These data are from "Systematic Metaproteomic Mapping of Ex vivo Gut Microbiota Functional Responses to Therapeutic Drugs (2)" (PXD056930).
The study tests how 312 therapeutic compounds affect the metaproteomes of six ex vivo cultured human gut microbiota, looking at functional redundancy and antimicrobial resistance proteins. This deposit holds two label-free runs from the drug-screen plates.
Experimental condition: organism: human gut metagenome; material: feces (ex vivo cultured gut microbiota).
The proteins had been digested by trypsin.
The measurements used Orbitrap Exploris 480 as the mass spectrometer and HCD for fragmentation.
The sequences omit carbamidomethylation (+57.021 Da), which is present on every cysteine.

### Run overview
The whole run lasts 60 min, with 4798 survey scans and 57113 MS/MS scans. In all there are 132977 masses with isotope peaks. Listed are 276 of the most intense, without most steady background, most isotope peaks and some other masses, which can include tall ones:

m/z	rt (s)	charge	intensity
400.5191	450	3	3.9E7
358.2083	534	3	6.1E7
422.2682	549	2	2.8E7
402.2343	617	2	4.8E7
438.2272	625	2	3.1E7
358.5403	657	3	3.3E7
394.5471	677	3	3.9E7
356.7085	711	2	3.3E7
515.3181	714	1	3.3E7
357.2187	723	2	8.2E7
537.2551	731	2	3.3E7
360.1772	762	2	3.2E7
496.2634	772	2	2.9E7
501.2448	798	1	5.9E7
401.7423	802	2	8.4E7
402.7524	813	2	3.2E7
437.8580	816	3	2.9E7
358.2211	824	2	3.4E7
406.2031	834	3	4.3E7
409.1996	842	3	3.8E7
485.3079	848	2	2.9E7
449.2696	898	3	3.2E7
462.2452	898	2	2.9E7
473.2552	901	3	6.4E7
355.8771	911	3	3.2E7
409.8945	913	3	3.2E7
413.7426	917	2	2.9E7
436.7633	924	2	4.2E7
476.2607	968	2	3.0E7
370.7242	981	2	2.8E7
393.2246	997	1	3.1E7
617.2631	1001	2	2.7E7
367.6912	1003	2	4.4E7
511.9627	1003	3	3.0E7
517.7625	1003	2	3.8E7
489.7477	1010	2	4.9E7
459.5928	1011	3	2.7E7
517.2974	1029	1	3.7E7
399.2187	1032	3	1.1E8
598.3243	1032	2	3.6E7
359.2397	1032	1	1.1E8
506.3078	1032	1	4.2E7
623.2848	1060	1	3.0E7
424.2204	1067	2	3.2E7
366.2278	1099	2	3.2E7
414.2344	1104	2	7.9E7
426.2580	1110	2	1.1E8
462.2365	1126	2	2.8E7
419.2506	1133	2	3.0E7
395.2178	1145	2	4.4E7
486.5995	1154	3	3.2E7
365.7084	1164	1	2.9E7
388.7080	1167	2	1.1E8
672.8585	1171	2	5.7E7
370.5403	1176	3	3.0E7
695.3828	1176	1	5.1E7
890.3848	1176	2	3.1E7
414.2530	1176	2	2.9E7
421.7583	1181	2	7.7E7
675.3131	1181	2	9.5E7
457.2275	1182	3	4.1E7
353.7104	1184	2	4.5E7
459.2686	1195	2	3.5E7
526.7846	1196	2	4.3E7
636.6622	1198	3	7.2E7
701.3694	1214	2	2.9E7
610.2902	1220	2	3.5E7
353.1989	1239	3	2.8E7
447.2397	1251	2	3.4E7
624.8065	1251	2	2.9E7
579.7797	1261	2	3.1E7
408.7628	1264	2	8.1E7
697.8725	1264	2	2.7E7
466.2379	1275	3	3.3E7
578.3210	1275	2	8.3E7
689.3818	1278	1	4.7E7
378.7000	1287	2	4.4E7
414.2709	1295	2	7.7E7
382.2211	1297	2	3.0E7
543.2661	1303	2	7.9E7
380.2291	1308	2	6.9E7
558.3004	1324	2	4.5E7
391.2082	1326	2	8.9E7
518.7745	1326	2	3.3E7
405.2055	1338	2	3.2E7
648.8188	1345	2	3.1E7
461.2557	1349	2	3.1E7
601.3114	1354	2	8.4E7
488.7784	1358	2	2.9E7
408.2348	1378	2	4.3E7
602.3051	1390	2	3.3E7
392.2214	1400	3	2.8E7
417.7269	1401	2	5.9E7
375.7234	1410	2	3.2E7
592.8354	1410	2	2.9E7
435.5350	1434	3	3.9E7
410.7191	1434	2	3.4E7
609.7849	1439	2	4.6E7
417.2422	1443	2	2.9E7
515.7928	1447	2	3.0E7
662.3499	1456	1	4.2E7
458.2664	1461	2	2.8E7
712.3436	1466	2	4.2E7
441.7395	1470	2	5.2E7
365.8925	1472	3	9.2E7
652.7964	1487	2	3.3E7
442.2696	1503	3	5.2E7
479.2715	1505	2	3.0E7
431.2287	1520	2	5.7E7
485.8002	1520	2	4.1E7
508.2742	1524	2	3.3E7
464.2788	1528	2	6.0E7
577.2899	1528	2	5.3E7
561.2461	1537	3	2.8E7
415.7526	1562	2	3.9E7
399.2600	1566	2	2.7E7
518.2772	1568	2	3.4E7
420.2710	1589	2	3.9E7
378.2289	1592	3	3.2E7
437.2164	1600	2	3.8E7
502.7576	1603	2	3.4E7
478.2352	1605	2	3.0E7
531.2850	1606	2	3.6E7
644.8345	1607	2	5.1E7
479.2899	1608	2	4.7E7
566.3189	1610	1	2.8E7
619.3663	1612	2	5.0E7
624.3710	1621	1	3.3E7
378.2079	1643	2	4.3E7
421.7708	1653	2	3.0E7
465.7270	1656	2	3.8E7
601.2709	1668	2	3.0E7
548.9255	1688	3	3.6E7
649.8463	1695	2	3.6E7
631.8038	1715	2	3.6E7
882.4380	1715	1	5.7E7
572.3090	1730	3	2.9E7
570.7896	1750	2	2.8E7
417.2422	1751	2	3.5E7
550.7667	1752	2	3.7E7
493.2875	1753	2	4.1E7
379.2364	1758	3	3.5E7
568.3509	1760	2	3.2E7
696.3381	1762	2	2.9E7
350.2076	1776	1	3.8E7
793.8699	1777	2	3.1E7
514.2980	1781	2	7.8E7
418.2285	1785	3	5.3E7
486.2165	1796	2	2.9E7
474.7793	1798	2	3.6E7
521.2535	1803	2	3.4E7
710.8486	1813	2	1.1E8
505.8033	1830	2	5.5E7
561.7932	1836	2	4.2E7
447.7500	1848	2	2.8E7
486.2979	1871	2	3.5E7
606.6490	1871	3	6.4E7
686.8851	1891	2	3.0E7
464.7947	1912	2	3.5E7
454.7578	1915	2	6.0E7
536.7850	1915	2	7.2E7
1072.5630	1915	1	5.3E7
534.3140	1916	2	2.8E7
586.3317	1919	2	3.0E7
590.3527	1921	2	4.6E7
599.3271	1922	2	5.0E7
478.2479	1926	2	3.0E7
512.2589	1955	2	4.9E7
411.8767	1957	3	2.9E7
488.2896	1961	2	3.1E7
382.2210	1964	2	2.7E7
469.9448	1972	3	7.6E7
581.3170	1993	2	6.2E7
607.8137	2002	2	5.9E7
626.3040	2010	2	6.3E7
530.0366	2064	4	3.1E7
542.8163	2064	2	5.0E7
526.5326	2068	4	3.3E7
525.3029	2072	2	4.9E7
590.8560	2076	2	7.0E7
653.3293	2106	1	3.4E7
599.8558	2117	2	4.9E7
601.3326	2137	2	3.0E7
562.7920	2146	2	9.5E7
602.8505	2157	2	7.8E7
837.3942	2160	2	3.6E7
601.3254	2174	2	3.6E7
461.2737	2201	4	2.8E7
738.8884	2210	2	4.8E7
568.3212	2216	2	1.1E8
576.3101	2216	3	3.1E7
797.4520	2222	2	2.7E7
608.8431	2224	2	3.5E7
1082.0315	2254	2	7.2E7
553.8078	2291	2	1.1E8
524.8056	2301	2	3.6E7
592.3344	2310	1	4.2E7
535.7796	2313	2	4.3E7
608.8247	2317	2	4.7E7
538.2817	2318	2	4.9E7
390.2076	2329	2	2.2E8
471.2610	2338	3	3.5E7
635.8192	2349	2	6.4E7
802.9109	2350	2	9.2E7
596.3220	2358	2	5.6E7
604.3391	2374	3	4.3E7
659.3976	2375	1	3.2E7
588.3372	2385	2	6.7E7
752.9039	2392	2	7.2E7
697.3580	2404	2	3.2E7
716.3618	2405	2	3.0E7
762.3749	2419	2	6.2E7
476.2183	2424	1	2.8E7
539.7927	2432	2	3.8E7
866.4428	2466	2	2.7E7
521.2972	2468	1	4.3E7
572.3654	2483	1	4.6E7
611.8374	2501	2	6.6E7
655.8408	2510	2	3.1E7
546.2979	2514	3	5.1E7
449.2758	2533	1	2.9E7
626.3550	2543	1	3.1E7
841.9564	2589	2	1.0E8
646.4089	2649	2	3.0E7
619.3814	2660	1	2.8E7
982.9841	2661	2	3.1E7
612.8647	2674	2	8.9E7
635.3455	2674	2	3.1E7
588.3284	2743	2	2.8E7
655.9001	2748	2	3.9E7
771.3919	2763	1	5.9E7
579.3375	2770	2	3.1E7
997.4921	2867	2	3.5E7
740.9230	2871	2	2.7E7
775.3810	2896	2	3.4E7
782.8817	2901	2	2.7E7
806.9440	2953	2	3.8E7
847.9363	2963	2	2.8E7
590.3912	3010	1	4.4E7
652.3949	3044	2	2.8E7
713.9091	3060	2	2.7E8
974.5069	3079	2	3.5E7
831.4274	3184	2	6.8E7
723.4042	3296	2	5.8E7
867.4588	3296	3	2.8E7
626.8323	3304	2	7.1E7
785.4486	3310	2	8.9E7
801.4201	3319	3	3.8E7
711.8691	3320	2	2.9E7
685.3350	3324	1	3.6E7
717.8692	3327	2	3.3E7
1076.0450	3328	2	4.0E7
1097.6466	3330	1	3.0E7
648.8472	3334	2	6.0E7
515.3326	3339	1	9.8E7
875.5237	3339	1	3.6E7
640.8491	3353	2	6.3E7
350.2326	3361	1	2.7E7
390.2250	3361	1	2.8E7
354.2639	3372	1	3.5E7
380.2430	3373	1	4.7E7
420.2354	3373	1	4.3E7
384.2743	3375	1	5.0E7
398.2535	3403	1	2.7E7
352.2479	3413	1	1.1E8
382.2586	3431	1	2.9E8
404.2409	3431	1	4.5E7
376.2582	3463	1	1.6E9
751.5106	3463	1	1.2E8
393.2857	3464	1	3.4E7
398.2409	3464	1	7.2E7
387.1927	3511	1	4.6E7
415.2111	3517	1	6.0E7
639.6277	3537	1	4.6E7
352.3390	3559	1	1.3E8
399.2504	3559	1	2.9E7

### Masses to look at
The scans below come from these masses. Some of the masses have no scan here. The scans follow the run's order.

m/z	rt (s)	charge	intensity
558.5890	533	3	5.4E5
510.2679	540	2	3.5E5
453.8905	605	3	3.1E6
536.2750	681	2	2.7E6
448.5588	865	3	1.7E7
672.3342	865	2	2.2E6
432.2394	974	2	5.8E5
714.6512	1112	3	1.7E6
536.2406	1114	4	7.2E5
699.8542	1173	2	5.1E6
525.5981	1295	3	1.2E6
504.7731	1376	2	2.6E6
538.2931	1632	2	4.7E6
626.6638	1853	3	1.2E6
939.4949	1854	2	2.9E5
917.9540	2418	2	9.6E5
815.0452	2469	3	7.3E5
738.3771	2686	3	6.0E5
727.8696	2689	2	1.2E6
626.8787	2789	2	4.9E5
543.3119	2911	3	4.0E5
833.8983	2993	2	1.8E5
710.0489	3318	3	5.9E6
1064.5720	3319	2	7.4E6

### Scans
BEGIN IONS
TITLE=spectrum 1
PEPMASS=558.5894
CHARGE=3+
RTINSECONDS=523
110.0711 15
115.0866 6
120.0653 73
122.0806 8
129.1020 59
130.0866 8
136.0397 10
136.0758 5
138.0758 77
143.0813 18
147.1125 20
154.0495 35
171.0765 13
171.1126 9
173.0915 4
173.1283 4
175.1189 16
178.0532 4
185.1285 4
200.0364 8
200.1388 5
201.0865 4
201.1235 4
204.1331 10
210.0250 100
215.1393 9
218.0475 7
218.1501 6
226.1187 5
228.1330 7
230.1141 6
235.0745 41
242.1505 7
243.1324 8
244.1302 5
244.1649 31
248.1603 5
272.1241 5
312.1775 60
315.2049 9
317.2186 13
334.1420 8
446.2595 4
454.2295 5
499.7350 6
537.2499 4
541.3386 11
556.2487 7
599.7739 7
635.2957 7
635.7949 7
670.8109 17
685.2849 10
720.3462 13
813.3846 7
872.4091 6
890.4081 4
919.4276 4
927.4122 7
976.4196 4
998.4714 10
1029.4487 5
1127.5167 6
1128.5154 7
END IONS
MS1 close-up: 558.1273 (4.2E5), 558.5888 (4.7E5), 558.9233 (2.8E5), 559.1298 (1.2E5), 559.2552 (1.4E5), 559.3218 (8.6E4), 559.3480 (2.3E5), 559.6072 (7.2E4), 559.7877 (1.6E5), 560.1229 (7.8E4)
Sequences that fit: {"MVQDAEANKEEDHR selected as M+2": "99%"}
Identified fragments:
y2: 312.1775
y1: 175.1189
imm(H): 110.0711
y5: 685.2849
y8: 998.4714
y5-H2O²⁺: 334.1420
y7: 927.4122
y4: 556.2487
y10²⁺: 599.7739
y6: 813.3846
y9+i: 1128.5154
y8²⁺: 499.7350
y9: 1127.5167

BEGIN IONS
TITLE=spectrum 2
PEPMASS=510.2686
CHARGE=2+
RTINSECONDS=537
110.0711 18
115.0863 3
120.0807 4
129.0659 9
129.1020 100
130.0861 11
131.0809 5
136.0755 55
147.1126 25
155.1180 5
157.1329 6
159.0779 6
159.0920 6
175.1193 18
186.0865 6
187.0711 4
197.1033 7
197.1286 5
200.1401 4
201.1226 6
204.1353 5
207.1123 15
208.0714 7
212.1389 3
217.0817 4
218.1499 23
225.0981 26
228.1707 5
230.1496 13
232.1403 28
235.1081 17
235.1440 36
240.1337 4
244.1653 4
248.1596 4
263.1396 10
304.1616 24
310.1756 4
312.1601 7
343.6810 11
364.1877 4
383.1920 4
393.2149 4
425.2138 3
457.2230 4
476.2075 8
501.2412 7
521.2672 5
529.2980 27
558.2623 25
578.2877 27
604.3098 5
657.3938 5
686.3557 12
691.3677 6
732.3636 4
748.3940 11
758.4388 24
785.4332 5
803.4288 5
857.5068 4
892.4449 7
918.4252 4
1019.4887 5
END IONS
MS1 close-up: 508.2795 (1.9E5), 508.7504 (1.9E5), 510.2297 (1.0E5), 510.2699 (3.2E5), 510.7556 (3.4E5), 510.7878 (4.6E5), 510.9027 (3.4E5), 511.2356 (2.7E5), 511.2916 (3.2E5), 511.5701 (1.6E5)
Sequences that fit: {"AYVKGPGN(deam)GR": "95%"}
Identified fragments:
imm(Y): 136.0755
y2: 232.1403
y6: 558.2623
y1: 175.1193
b2: 235.1081
a2: 207.1123
y7: 686.3557
y7²⁺: 343.6810
y5: 501.2412
y8: 785.4332
y8²⁺: 393.2149

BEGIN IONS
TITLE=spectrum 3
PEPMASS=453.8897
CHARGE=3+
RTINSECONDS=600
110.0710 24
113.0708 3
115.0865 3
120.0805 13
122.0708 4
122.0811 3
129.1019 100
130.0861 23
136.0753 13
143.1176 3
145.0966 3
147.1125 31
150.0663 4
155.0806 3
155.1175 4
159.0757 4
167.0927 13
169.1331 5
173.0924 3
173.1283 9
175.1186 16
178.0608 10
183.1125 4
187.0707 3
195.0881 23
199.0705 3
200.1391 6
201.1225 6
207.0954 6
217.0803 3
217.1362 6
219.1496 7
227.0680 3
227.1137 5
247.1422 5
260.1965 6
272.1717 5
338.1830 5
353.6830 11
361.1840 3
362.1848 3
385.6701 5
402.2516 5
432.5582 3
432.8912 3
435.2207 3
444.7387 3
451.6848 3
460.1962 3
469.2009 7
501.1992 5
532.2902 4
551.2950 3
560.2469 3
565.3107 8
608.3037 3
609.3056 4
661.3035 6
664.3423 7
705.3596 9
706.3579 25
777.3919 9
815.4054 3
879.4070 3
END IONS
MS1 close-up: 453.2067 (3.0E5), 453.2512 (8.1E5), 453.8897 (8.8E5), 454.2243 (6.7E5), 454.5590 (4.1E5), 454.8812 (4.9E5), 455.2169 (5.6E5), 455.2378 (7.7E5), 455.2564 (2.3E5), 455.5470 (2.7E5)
Sequences that fit: {"GHGTKDEEM(ox)VLK": "80%"}
Identified fragments:
y1-H2O: 129.1019
y1: 147.1125
imm(H): 110.0710
y1-NH3: 130.0861
b2: 195.0881
a2: 167.0927
y2: 260.1965
b9²⁺: 501.1992
precursor-CH4SO³⁺+i: 432.8912
precursor-CH4SO³⁺: 432.5582
y7: 879.4070

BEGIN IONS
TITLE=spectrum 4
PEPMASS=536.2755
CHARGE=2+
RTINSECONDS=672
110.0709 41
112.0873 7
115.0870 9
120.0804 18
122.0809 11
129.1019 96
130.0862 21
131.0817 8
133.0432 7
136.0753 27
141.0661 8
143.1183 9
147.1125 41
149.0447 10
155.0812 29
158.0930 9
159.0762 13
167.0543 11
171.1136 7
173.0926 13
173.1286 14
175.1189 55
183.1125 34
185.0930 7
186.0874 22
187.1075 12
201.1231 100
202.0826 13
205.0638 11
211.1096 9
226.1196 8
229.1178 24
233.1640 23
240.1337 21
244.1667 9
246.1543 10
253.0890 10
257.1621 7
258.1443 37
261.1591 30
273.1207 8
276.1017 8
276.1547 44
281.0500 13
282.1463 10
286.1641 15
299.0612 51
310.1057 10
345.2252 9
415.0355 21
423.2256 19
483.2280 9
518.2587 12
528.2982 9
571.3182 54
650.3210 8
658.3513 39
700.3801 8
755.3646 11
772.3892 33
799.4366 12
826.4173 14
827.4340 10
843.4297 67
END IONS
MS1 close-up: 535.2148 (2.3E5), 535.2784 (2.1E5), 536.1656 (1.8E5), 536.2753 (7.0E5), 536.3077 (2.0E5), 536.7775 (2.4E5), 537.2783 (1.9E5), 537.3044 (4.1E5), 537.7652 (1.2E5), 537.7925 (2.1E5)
Sequences that fit: {"EVANSPEVAR": "99%"}
Identified fragments:
a2: 201.1231
y8: 843.4297
y1: 175.1189
y5: 571.3182
y6: 658.3513
y7: 772.3892
b2: 229.1178
y5²⁺: 286.1641
y7-NH3: 755.3646
y2: 246.1543
b3-H2O: 282.1463
b2-H2O: 211.1096
y1-NH3: 158.0930
y3: 345.2252
internal ANS: 273.1207
imm(R-NH3): 112.0873

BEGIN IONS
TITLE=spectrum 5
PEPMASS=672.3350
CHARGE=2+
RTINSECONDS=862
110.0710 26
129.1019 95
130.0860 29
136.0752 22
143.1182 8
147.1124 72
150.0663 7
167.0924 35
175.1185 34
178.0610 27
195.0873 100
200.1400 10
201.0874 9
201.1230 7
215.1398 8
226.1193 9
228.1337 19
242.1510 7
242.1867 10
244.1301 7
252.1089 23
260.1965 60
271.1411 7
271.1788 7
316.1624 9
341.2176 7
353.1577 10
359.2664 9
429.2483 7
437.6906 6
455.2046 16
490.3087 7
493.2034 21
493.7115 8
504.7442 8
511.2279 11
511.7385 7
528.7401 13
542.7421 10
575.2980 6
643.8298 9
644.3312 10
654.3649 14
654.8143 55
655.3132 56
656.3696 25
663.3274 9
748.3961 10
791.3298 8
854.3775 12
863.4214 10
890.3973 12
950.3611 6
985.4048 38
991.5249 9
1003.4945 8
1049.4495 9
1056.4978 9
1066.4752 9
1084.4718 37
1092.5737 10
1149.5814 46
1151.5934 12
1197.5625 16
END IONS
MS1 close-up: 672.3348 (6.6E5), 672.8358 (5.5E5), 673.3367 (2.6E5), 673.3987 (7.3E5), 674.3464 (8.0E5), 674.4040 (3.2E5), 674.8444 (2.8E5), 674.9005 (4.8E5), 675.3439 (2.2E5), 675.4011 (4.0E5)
Sequences that fit: {"GHGTKDEEMVLK": "99%"}
Identified fragments:
b2: 195.0873
y1-H2O: 129.1019
y1: 147.1124
y2: 260.1965
y10: 1149.5814
b9: 985.4048
b10: 1084.4718
a2: 167.0924
y1-NH3: 130.0860
imm(H): 110.0710
b3: 252.1089
b9²⁺: 493.2034
b11: 1197.5625
b8: 854.3775
y9: 1092.5737
y11²⁺+i: 644.3312
b4: 353.1577
b10²⁺: 542.7421
y6: 748.3961
y7: 863.4214
y2-H2O: 242.1867
precursor-H2O²⁺: 663.3274
y3: 359.2664
b10-H2O: 1066.4752
y11²⁺: 643.8298
y8: 991.5249
internal KD: 244.1301
y4: 490.3087
y10²⁺: 575.2980

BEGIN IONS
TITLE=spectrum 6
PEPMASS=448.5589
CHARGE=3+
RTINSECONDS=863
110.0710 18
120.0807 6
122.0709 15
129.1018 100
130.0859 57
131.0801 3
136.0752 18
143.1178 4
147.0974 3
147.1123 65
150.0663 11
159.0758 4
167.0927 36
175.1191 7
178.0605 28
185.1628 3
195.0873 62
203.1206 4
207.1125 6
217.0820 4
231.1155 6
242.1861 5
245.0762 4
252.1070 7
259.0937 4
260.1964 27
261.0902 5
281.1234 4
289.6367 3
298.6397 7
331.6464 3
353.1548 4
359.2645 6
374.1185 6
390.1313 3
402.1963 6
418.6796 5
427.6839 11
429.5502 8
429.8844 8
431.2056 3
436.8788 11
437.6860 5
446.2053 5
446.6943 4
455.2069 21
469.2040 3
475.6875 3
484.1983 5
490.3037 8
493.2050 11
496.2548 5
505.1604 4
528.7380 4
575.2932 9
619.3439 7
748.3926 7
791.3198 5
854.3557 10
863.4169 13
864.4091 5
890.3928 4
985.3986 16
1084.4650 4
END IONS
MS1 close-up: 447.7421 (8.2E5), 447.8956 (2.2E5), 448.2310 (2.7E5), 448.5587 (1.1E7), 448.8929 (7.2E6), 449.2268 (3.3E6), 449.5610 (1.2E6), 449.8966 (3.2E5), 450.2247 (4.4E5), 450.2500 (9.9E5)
The same neutral mass as scan 5, in a different charge state and at about the same time. The peaks in common include scan 5's b10, y1, y2, y3, y4, y6, y7 and y10²⁺.
Sequences that fit: {"GHGTKDEEMVLK": "99%"}
Identified fragments:
y1-H2O: 129.1018
y1: 147.1123
b2: 195.0873
y1-NH3: 130.0859
a2: 167.0927
y2: 260.1964
imm(H): 110.0710
b9: 985.3986
y7: 863.4169
b9²⁺: 493.2050
b8²⁺: 427.6839
b8: 854.3557
y10²⁺: 575.2932
y4: 490.3037
y11³⁺+i: 429.8844
y11³⁺: 429.5502
y6: 748.3926
b3: 252.1070
y5: 619.3439
b6²⁺: 298.6397
internal DEE: 374.1185
internal MV: 231.1155
y3: 359.2645
internal GTKD: 402.1963
b9-H2O²⁺: 484.1983
y2-H2O: 242.1861
internal EM: 261.0902
b8-H2O²⁺: 418.6796
y8²⁺: 496.2548
b10: 1084.4650
internal MV-CO: 203.1206
b4: 353.1548
internal DEEM: 505.1604
internal DE: 245.0762
internal EE: 259.0937
internal DE-CO: 217.0820
internal GT: 159.0758
b6-H2O²⁺: 289.6367
internal EEM: 390.1313
internal GT-CO: 131.0801

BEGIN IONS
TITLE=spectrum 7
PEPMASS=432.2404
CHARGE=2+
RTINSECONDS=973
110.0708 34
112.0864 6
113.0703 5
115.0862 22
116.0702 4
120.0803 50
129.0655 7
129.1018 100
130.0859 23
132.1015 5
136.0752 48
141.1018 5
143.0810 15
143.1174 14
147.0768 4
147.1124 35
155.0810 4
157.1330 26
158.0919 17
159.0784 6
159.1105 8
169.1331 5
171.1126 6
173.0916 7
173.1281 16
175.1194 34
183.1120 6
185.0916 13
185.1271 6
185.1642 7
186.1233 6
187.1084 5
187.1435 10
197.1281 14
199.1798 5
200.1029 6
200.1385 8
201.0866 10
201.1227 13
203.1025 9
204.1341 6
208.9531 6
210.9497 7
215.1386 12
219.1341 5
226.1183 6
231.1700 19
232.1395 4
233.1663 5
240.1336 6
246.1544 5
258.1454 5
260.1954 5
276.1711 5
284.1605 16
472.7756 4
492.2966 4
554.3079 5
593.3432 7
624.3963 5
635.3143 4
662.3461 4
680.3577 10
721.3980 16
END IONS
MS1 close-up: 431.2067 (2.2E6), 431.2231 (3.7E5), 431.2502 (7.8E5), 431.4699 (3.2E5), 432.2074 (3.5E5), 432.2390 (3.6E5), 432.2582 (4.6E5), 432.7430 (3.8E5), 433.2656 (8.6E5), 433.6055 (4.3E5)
Sequences that fit: {"AAGATFVAR": "99%"}
Identified fragments:
imm(F): 120.0803
y1: 175.1194
a2: 115.0862
y1-NH3: 158.0919
y7: 721.3980
b2: 143.0810
y5: 593.3432
b3: 200.1029
imm(R-NH3): 112.0864
y2: 246.1544
y4: 492.2966

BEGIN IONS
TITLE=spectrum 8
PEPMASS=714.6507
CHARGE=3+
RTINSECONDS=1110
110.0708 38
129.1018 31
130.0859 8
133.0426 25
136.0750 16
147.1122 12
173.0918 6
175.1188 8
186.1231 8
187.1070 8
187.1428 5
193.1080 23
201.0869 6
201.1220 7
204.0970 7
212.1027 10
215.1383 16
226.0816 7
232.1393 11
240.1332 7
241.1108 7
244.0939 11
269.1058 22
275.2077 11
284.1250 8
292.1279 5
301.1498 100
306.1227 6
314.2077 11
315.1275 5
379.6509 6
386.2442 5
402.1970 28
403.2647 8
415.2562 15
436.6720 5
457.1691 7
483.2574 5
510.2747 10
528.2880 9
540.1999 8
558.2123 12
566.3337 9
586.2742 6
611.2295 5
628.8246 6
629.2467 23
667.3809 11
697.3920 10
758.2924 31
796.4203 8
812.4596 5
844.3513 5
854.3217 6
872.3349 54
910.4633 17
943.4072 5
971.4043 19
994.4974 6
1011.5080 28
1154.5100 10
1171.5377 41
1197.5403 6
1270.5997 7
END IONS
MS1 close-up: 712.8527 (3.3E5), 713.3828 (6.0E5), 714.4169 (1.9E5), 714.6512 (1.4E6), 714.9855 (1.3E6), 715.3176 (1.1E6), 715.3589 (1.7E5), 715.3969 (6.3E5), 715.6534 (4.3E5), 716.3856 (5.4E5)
Sequences that fit: {"HMGMTAENVCTNETYQKK": "99%"}
Identified fragments:
b8: 872.3349
y9: 1171.5377
imm(H): 110.0708
b7: 758.2924
y1-H2O: 129.1018
y8: 1011.5080
imm(C(cam)): 133.0426
b6: 629.2467
b2: 269.1058
b9: 971.4043
y7: 910.4633
imm(Y): 136.0750
y1: 147.1122
b5: 558.2123
internal EN: 244.0939
y2: 275.2077
y5: 667.3809
y9-NH3: 1154.5100
y4: 566.3337
y3: 403.2647
y6: 796.4203
b5-H2O: 540.1999
y1-NH3: 130.0859
b4: 457.1691
y10: 1270.5997
a2: 241.1108
internal EN-H2O: 226.0816
y9²⁺: 586.2742
b7²⁺: 379.6509
y8-NH3: 994.4974
internal AE: 201.0869
internal TA: 173.0918
b8-H2O: 854.3217
b6-H2O²⁺: 306.1227
y3-NH3: 386.2442
internal YQ: 292.1279
a9: 943.4072
b6²⁺: 315.1275
b8²⁺: 436.6720

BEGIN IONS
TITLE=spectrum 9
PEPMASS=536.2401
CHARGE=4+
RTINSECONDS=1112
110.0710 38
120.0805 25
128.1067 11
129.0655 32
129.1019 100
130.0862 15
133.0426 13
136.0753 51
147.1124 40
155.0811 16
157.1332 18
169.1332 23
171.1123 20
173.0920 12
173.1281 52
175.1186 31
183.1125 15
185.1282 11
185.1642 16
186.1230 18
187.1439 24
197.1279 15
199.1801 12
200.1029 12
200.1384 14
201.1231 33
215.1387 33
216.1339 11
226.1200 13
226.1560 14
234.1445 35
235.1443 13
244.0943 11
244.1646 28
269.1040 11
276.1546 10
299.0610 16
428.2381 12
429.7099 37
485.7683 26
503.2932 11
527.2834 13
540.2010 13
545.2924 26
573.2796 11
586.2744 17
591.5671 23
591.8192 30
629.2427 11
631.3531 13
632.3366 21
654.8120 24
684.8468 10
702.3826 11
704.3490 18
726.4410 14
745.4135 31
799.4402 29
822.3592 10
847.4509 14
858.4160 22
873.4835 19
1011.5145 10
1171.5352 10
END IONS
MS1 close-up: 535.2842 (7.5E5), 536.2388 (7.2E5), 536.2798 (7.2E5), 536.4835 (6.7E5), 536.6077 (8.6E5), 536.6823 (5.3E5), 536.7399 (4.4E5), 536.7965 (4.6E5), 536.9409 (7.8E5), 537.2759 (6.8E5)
Same neutral mass as scan 8, at another charge and at about the same time. Shared peaks include that scan's b2, b6, y1, y8, y9 and y9²⁺.
Sequences that fit: {"HMGMTAENVCTNETYQKK": "90%"}
Identified fragments:
y1-H2O: 129.1019
imm(Y): 136.0753
y1: 147.1124
imm(H): 110.0710
y9²⁺: 586.2744
y1-NH3: 130.0862
b5-H2O: 540.2010
imm(C(cam)): 133.0426
b6: 629.2427
b2: 269.1040
y9: 1171.5352
y8: 1011.5145

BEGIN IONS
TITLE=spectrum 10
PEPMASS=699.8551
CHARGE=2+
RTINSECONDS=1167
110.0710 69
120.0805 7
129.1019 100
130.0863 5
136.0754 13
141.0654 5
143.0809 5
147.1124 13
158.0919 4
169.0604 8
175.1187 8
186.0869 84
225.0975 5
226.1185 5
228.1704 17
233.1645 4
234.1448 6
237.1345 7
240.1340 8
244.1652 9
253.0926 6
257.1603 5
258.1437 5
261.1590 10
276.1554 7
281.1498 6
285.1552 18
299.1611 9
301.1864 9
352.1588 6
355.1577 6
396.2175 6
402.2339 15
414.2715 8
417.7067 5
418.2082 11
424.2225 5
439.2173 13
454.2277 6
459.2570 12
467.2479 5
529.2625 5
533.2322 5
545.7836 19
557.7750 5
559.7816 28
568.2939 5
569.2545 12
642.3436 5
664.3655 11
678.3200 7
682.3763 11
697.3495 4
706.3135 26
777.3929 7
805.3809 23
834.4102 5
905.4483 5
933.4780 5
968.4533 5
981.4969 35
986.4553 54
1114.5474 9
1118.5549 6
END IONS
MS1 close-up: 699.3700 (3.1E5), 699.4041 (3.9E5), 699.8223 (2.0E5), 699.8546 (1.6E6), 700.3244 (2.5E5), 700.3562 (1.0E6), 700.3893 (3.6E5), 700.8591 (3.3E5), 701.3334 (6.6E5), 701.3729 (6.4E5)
Sequences that fit: {"ANVKPEQVDHVY": "99%"}
Identified fragments:
b2: 186.0869
imm(H): 110.0710
y8: 986.4553
b9: 981.4969
b10²⁺: 559.7816
internal PEQVDH: 706.3135
b3: 285.1552
internal VK: 228.1704
imm(Y): 136.0754
internal PEQVD: 569.2545
y3: 418.2082
y9: 1114.5474
b2-NH3: 169.0604
internal HV: 237.1345
internal DH: 253.0926
internal PEQV: 454.2277
internal PEQ: 355.1577
b10: 1118.5549
internal VDH: 352.1588
y2: 281.1498
a3: 257.1603
y4: 533.2322
internal DH-CO: 225.0975
y8-H2O: 968.4533
y9²⁺: 557.7750
a2: 158.0919

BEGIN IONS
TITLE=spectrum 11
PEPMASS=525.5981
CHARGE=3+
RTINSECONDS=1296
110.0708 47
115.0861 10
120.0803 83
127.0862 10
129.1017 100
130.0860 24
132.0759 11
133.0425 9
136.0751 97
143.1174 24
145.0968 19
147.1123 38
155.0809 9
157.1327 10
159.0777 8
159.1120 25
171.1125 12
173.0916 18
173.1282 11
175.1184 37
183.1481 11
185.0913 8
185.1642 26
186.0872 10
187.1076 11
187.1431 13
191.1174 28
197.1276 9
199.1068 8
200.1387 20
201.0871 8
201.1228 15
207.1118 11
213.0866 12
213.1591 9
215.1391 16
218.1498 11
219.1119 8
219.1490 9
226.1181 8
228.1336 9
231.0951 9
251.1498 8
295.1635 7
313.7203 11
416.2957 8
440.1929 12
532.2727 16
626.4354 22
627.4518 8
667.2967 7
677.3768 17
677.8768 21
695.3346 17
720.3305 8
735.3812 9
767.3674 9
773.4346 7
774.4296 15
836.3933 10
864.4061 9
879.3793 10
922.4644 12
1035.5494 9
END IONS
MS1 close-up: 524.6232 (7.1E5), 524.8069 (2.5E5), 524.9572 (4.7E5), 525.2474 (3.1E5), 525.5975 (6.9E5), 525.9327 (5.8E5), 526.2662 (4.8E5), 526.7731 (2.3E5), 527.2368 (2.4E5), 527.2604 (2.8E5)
Sequences that fit: {"ATETHLNIYGQEAK": "99%"}
Identified fragments:
y1-H2O: 129.1017
imm(Y): 136.0751
imm(H): 110.0708
y1: 147.1123
y1-NH3: 130.0860
y2-H2O: 200.1387
a2: 145.0968
b2: 173.0916
y6: 695.3346
y5: 532.2727
y2-NH3: 201.1228
y8: 922.4644
y2: 218.1498
y9: 1035.5494
b7: 767.3674
b2-H2O: 155.0809

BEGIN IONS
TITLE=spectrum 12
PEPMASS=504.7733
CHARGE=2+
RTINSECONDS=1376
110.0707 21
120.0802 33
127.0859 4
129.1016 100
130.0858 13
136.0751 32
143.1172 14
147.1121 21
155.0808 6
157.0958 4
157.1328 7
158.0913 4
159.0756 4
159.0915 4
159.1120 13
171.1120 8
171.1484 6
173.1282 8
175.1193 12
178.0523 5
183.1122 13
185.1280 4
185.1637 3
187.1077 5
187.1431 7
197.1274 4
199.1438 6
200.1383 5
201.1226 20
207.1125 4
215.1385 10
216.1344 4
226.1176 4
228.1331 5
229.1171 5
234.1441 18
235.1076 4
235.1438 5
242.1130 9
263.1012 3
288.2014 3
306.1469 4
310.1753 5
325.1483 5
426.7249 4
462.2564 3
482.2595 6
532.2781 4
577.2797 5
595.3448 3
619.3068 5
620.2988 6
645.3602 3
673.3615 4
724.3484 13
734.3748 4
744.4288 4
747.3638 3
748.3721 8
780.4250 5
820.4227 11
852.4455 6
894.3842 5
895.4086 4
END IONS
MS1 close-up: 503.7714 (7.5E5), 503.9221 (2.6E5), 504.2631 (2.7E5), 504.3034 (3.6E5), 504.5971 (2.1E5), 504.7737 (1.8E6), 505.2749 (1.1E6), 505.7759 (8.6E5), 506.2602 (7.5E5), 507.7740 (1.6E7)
Sequences that fit: {"GVKFDLDSK": "99%"}
Identified fragments:
a2: 129.1016
imm(F): 120.0802
y1: 147.1121
y2: 234.1441
y6: 724.3484
y1-NH3: 130.0858
y7: 852.4455
y5: 577.2797
b2: 157.0958
y2-H2O: 216.1344
y7²⁺: 426.7249
y4: 462.2564

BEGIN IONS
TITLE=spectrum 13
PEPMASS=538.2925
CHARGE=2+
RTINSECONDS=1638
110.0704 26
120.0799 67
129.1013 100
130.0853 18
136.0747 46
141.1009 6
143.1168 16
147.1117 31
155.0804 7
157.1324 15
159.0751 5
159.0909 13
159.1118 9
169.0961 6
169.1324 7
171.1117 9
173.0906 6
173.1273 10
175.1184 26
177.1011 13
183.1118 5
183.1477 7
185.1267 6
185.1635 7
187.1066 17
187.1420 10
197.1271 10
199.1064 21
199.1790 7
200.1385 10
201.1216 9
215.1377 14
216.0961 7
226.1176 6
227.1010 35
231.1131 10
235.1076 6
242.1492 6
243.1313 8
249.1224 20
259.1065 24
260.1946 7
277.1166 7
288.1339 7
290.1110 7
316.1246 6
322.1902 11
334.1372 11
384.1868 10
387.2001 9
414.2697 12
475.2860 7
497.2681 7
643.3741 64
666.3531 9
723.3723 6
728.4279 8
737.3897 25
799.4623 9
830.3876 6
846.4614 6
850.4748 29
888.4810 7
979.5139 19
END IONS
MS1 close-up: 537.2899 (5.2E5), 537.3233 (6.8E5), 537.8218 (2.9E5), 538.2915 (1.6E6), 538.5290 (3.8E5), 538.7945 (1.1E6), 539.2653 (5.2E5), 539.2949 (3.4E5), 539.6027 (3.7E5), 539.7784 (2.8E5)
Sequences that fit: {"EFGVPASQLK": "99%"}
Identified fragments:
y1-H2O: 129.1013
imm(F): 120.0799
y6: 643.3741
y1: 147.1117
b2-H2O: 259.1065
a2: 249.1224
y1-NH3: 130.0853
b3: 334.1372
y6²⁺: 322.1902
internal PASQ: 384.1868
y8: 799.4623
internal PASQL: 497.2681
b2: 277.1166
y4: 475.2860
y2: 260.1946
b3-H2O: 316.1246

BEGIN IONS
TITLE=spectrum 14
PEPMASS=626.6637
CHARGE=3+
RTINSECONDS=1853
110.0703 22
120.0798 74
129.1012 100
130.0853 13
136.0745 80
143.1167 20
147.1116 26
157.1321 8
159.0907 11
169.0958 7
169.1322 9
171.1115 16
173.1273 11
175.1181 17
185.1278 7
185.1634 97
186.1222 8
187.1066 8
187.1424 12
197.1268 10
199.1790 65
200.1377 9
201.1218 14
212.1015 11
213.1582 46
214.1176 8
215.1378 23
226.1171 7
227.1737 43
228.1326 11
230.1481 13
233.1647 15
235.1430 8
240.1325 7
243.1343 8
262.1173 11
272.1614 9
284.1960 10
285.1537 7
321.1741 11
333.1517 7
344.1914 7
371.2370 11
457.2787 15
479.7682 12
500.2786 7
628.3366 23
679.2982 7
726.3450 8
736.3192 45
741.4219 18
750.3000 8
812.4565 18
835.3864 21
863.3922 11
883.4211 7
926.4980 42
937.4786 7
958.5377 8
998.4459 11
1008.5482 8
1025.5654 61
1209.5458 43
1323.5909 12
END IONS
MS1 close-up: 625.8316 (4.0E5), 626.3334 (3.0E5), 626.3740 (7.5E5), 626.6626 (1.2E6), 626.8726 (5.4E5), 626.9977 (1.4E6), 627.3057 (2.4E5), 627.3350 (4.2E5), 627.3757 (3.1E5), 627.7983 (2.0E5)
Sequences that fit: {"IVLTKNPNYVGGWDSSK": "99%"}
Identified fragments:
y1-H2O: 129.1012
a2: 185.1634
imm(Y): 136.0745
b9-H2O: 1025.5654
b2: 213.1582
y7: 736.3192
y11: 1209.5458
y1: 147.1116
y8: 835.3864
y1-NH3: 130.0853
y12: 1323.5909
imm(W): 159.0907
y3: 321.1741
y9: 998.4459
y13²⁺: 726.3450
internal VGG: 214.1176
y6: 679.2982
internal TKN: 344.1914

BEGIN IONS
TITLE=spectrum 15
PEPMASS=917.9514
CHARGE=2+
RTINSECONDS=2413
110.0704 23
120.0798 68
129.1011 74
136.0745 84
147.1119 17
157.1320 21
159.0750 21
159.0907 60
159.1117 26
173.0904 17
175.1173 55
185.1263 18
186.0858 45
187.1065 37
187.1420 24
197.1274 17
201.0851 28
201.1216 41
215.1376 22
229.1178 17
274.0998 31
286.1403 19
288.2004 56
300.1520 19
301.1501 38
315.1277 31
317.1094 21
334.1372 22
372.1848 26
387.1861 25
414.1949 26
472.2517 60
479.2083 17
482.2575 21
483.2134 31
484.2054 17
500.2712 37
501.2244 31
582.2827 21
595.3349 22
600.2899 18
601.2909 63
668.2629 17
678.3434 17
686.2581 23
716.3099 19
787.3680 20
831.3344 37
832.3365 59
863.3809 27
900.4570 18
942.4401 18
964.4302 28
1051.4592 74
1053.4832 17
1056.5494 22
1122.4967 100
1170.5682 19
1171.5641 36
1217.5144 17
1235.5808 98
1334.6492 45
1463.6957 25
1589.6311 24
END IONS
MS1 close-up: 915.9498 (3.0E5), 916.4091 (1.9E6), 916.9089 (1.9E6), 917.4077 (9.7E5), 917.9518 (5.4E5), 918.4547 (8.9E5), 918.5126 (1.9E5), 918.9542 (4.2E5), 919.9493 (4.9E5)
Sequences that fit: {"SVNAEVIASTFDEPAER": "90%"}
Identified fragments:
y10: 1122.4967
y11: 1235.5808
y9: 1051.4592
imm(F): 120.0798
y5: 601.2909
y4: 472.2517
y1: 175.1173
y12: 1334.6492
internal NA: 186.0858
internal EV-CO: 201.1216
b3: 301.1501
b2: 187.1065
internal NAE: 315.1277
b5-H2O: 483.2134
b5: 501.2244
internal AE: 201.0851
y8: 964.4302
y7: 863.3809
b4: 372.1848
a2: 159.1117
internal VNAE: 414.1949
y13: 1463.6957
internal AS: 159.0750
b6-H2O: 582.2827
internal IA-CO: 157.1320
internal AEV: 300.1520
y6: 716.3099
b6: 600.2899
internal IA: 185.1263
internal AE-CO: 173.0904
internal EV: 229.1178
b5-NH3: 484.2054

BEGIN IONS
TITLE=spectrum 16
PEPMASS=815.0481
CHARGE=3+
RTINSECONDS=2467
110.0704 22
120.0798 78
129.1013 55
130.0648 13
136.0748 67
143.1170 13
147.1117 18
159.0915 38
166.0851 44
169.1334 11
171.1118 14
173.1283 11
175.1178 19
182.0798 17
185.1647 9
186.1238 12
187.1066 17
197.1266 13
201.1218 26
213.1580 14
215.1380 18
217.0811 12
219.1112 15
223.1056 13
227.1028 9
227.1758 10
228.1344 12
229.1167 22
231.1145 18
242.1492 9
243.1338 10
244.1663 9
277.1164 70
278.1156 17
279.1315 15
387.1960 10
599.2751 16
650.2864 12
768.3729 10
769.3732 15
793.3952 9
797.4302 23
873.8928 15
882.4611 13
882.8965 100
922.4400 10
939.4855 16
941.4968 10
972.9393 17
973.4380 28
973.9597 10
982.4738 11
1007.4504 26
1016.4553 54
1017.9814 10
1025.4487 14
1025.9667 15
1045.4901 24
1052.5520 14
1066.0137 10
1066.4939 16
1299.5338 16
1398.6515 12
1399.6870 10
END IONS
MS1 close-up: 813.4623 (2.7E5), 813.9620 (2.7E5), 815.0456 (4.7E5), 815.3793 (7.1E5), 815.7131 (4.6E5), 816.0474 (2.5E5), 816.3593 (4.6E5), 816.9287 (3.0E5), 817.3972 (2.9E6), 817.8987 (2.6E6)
Sequences that fit: {"ETRPDLGLGICGEHGGDPTSVEF": "90%"}
Identified fragments:
b17²⁺: 882.8965
imm(F): 120.0798
y2-H2O: 277.1164
b20-H2O²⁺: 1016.4553
y1: 166.0851
b19-NH3²⁺: 973.4380
internal DL-CO: 201.1218
imm(H): 110.0704
internal DL: 229.1167
b19-H2O²⁺: 972.9393
internal SV: 187.1066
b9: 939.4855
b21-NH3²⁺: 1066.4939
b5: 599.2751
b17-H2O²⁺: 873.8928
b7: 769.3732
b10: 1052.5520
b20²⁺: 1025.4487
internal LG: 171.1118
internal LG-CO: 143.1170
b8: 882.4611
b13: 1398.6515
internal GLG: 228.1344
b14²⁺: 768.3729
b3: 387.1960

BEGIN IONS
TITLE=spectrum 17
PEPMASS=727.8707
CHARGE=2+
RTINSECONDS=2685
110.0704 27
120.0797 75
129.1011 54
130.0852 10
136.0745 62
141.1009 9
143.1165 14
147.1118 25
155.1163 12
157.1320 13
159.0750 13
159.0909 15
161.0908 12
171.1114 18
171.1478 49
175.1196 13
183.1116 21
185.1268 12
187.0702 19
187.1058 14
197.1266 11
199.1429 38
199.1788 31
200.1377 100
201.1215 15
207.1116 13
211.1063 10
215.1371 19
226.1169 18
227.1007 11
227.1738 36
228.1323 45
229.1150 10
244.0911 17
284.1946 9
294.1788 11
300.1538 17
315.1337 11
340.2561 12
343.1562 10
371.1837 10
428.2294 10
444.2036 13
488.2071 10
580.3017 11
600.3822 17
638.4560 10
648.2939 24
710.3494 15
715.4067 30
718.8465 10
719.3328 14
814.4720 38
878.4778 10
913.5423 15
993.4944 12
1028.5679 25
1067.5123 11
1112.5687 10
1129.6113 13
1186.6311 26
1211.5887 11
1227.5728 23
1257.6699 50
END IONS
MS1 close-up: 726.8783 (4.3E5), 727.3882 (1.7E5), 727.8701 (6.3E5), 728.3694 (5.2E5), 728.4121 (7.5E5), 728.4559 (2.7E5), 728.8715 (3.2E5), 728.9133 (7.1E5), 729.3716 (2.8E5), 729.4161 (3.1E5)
Sequences that fit: {"NLDTLLHPQFDAA": "50%"}
Identified fragments:
a2: 200.1377
imm(F): 120.0797
b2: 228.1323
imm(H): 110.0704
y6: 648.2939
y11: 1227.5728
b4: 444.2036
y9-H2O: 993.4944
y2: 161.0908
internal PQFD: 488.2071
b2-NH3: 211.1063
b3: 343.1562
y10: 1112.5687
precursor-H2O²⁺: 718.8465

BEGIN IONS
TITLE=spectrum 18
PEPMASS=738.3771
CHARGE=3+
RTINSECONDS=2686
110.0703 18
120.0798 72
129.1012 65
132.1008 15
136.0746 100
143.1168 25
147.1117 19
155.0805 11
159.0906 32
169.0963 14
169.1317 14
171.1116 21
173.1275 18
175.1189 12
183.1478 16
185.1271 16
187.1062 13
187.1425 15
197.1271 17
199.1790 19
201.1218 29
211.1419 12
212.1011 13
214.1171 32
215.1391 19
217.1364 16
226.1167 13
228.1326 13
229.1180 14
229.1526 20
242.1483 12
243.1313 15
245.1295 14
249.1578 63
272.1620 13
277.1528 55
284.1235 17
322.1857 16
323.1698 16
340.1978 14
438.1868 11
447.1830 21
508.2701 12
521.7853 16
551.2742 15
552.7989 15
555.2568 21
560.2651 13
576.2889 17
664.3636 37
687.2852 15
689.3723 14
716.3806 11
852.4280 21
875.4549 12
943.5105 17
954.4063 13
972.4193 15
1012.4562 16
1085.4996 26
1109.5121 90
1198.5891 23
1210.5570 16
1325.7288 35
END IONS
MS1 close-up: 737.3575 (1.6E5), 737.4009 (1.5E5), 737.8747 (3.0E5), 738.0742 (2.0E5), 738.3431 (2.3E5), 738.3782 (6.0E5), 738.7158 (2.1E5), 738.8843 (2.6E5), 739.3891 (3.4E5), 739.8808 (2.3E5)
Sequences that fit: {"PPAGDILPNKTPCYITGWGR": "99%"}
Identified fragments:
imm(Y): 136.0746
y9: 1109.5121
b7: 664.3636
imm(W): 159.0906
y7: 852.4280
y9²⁺: 555.2568
y5: 576.2889
b4: 323.1698
y8: 1012.4562
y10: 1210.5570
b6: 551.2742
b11²⁺: 552.7989
y6: 689.3723
internal PNK: 340.1978
internal PAG: 226.1167
y1: 175.1189
b9: 875.4549
b5: 438.1868

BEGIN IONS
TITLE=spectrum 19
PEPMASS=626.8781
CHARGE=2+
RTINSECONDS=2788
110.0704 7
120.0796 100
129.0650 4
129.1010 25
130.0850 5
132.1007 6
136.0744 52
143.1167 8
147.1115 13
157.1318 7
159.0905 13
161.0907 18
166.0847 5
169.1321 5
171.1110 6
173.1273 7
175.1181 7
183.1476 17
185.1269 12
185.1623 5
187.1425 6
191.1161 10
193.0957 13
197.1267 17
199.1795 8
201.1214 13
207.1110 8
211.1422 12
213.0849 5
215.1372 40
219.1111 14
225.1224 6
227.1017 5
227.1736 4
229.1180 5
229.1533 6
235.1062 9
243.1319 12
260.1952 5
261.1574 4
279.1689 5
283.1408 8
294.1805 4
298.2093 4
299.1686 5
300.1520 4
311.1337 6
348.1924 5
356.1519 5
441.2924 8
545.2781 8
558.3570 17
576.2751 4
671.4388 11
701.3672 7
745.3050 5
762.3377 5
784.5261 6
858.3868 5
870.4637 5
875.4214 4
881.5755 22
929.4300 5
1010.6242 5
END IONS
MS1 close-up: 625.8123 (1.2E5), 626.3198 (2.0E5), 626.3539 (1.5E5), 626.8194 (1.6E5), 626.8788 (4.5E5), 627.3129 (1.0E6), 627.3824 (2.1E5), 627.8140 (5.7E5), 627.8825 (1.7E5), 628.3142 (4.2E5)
Sequences that fit: {"EIEPLLGAGLIK": "99%"}
Identified fragments:
a2: 215.1372
y1-H2O: 129.1010
y9: 881.5755
y6: 558.3570
y1: 147.1115
b2: 243.1319
y7: 671.4388
y9²⁺: 441.2924
y8: 784.5261
b2-H2O: 225.1224
y1-NH3: 130.0850
y2: 260.1952
internal LGAG: 299.1686
y10: 1010.6242

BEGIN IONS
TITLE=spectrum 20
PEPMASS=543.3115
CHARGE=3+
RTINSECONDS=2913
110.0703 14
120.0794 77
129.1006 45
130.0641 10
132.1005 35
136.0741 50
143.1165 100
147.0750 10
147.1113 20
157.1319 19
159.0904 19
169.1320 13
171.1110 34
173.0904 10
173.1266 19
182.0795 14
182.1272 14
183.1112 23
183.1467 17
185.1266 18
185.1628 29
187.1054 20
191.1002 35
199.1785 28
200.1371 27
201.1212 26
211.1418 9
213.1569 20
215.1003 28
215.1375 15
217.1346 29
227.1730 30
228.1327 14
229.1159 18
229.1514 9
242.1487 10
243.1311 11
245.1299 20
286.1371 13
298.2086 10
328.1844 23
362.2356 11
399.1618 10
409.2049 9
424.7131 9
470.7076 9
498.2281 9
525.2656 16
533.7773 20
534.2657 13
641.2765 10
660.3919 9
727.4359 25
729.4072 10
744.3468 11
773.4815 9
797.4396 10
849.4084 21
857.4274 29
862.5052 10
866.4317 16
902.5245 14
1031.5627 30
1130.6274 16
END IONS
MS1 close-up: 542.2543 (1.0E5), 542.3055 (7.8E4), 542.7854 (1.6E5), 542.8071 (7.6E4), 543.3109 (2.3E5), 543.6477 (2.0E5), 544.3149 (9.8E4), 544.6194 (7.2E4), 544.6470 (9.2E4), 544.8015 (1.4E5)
Sequences that fit: {"AVDVLVEELQAVSKK": "99%"}
Identified fragments:
a2: 143.1165
y1-H2O: 129.1006
b2: 171.1110
y9: 1031.5627
internal DVL: 328.1844
y1: 147.1113
y10: 1130.6274
y8: 902.5245
b3: 286.1371
y3: 362.2356
y13²⁺: 729.4072
y7: 773.4815
y6: 660.3919

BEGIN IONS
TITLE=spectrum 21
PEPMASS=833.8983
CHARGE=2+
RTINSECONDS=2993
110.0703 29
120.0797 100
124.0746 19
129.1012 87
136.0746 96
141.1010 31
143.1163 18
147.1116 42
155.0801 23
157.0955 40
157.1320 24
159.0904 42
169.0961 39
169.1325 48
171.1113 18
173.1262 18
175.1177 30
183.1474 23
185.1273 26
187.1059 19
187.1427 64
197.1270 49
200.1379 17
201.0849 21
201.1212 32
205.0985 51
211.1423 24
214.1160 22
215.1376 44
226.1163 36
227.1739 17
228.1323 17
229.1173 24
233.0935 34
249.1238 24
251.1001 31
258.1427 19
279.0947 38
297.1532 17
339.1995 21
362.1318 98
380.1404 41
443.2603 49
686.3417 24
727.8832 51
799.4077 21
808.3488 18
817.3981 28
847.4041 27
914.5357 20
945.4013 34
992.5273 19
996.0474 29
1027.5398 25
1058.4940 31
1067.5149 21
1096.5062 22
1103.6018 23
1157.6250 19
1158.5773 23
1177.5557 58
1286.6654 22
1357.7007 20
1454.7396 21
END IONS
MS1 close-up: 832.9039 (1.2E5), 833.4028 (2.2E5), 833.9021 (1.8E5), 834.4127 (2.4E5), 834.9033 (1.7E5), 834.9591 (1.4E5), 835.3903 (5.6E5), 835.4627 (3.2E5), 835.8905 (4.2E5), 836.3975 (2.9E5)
Sequences that fit: {"TMEFMDLLNEPAQK": "99%"}
Identified fragments:
imm(F): 120.0797
b3: 362.1318
y1-H2O: 129.1012
a2: 205.0985
y4: 443.2603
y1: 147.1116
b2: 233.0935
y9: 1027.5398
y6: 686.3417
y10: 1158.5773
y2-NH3: 258.1427
internal PAQ: 297.1532

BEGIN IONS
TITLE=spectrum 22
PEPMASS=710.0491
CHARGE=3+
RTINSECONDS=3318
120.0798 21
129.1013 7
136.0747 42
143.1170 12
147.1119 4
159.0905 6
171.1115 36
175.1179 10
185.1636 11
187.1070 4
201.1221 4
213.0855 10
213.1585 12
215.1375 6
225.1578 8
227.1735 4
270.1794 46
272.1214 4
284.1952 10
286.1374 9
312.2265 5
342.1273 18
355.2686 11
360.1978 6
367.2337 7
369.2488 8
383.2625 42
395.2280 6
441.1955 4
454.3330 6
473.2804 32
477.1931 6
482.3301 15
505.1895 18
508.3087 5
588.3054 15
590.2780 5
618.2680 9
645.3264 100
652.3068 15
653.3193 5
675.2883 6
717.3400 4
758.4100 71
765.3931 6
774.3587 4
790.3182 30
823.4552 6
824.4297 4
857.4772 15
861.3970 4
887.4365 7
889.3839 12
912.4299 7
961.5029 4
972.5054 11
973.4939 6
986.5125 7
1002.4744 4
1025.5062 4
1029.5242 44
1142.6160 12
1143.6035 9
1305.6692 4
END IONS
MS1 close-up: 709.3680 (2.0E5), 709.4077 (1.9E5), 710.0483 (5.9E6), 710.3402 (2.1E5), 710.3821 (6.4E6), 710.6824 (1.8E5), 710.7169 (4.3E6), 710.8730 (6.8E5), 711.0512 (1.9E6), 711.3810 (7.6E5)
Sequences that fit: {"VAVIVPDEYLGDVIGDLNAR": "99%"}
Identified fragments:
y6: 645.3264
y7: 758.4100
b3: 270.1794
y10: 1029.5242
b4: 383.2625
imm(Y): 136.0747
b2: 171.1115
y4: 473.2804
internal PDE: 342.1273
internal PDEY: 505.1895
y8: 857.4772
b5: 482.3301
y5: 588.3054
y11: 1142.6160
a2: 143.1170
internal VI: 213.1585
internal VI-CO: 185.1636
a4: 355.2686
y9: 972.5054
y1: 175.1179
internal AVI: 284.1952
internal PD: 213.0855
internal LGD: 286.1374
internal PDEYL: 618.2680
b9: 986.5125
y3: 360.1978
b8: 823.4552
a5: 454.3330
internal VIV: 312.2265
internal VPDE: 441.1955
internal GDV: 272.1214
y12: 1305.6692

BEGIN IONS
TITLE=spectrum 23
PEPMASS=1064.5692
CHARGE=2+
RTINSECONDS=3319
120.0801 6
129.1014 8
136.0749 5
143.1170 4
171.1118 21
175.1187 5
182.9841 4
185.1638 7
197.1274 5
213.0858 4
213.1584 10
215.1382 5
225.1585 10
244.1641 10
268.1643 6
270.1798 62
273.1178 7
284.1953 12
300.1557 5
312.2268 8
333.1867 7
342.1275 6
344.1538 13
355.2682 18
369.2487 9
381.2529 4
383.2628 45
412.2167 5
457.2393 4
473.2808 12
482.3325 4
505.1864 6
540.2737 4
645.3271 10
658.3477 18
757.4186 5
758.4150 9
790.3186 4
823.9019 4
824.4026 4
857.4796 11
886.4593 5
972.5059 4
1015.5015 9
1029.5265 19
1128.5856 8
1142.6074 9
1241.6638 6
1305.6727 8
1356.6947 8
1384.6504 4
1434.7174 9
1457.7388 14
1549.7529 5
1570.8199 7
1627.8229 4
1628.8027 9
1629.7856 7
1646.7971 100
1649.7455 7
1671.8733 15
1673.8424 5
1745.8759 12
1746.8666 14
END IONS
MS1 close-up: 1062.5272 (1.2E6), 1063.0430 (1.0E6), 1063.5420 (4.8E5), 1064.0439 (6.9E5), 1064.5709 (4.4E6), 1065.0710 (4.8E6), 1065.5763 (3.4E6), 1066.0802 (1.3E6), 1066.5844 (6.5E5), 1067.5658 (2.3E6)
The same neutral mass as scan 22, at another charge and at about the same time. Shared peaks include that scan's y4, y6, y7, y8, y9, y10, y11 and y12.
Sequences that fit: {"VAVIVPDEYLGDVIGDLNAR": "99%"}
Identified fragments:
y15: 1646.7971
b3: 270.1798
b4: 383.2628
b2: 171.1118
y10: 1029.5265
a4: 355.2682
y16+i: 1746.8666
y4: 473.2808
internal AVI: 284.1953
y16: 1745.8759
y8: 857.4796
y6: 645.3271
internal VI: 213.1584
y11: 1142.6074
y13: 1434.7174
y7: 758.4150
y12: 1305.6727
internal VIV: 312.2268
internal VI-CO: 185.1638
internal PDE: 342.1275
internal PDEY: 505.1864
y1: 175.1187
imm(Y): 136.0749
y14: 1549.7529
internal VP: 197.1274
y15²⁺+i: 824.4026
internal PD: 213.0858
a2: 143.1170
y9: 972.5059
b5: 482.3325
y15²⁺: 823.9019

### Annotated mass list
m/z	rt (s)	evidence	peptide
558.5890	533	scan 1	MVQDAEANKEEDHR selected as M+2
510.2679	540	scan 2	AYVKGPGN(deam)GR
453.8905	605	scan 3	GHGTKDEEM(ox)VLK (uncertain)
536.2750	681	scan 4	EVANSPEVAR
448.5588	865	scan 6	GHGTKDEEMVLK
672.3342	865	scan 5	GHGTKDEEMVLK
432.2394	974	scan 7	AAGATFVAR
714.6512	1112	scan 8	HMGMTAENVCTNETYQKK
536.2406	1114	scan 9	HMGMTAENVCTNETYQKK
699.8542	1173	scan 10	ANVKPEQVDHVY
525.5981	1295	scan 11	ATETHLNIYGQEAK
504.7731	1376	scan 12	GVKFDLDSK
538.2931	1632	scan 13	EFGVPASQLK
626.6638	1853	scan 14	IVLTKNPNYVGGWDSSK
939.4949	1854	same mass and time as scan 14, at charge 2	IVLTKNPNYVGGWDSSK
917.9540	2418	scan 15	SVNAEVIASTFDEPAER
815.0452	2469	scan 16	ETRPDLGLGICGEHGGDPTSVEF
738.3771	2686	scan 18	PPAGDILPNKTPCYITGWGR
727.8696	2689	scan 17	NLDTLLHPQFDAA (uncertain)
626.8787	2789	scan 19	EIEPLLGAGLIK
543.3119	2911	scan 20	AVDVLVEELQAVSKK
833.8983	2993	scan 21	TMEFMDLLNEPAQK
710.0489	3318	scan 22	VAVIVPDEYLGDVIGDLNAR
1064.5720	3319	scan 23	VAVIVPDEYLGDVIGDLNAR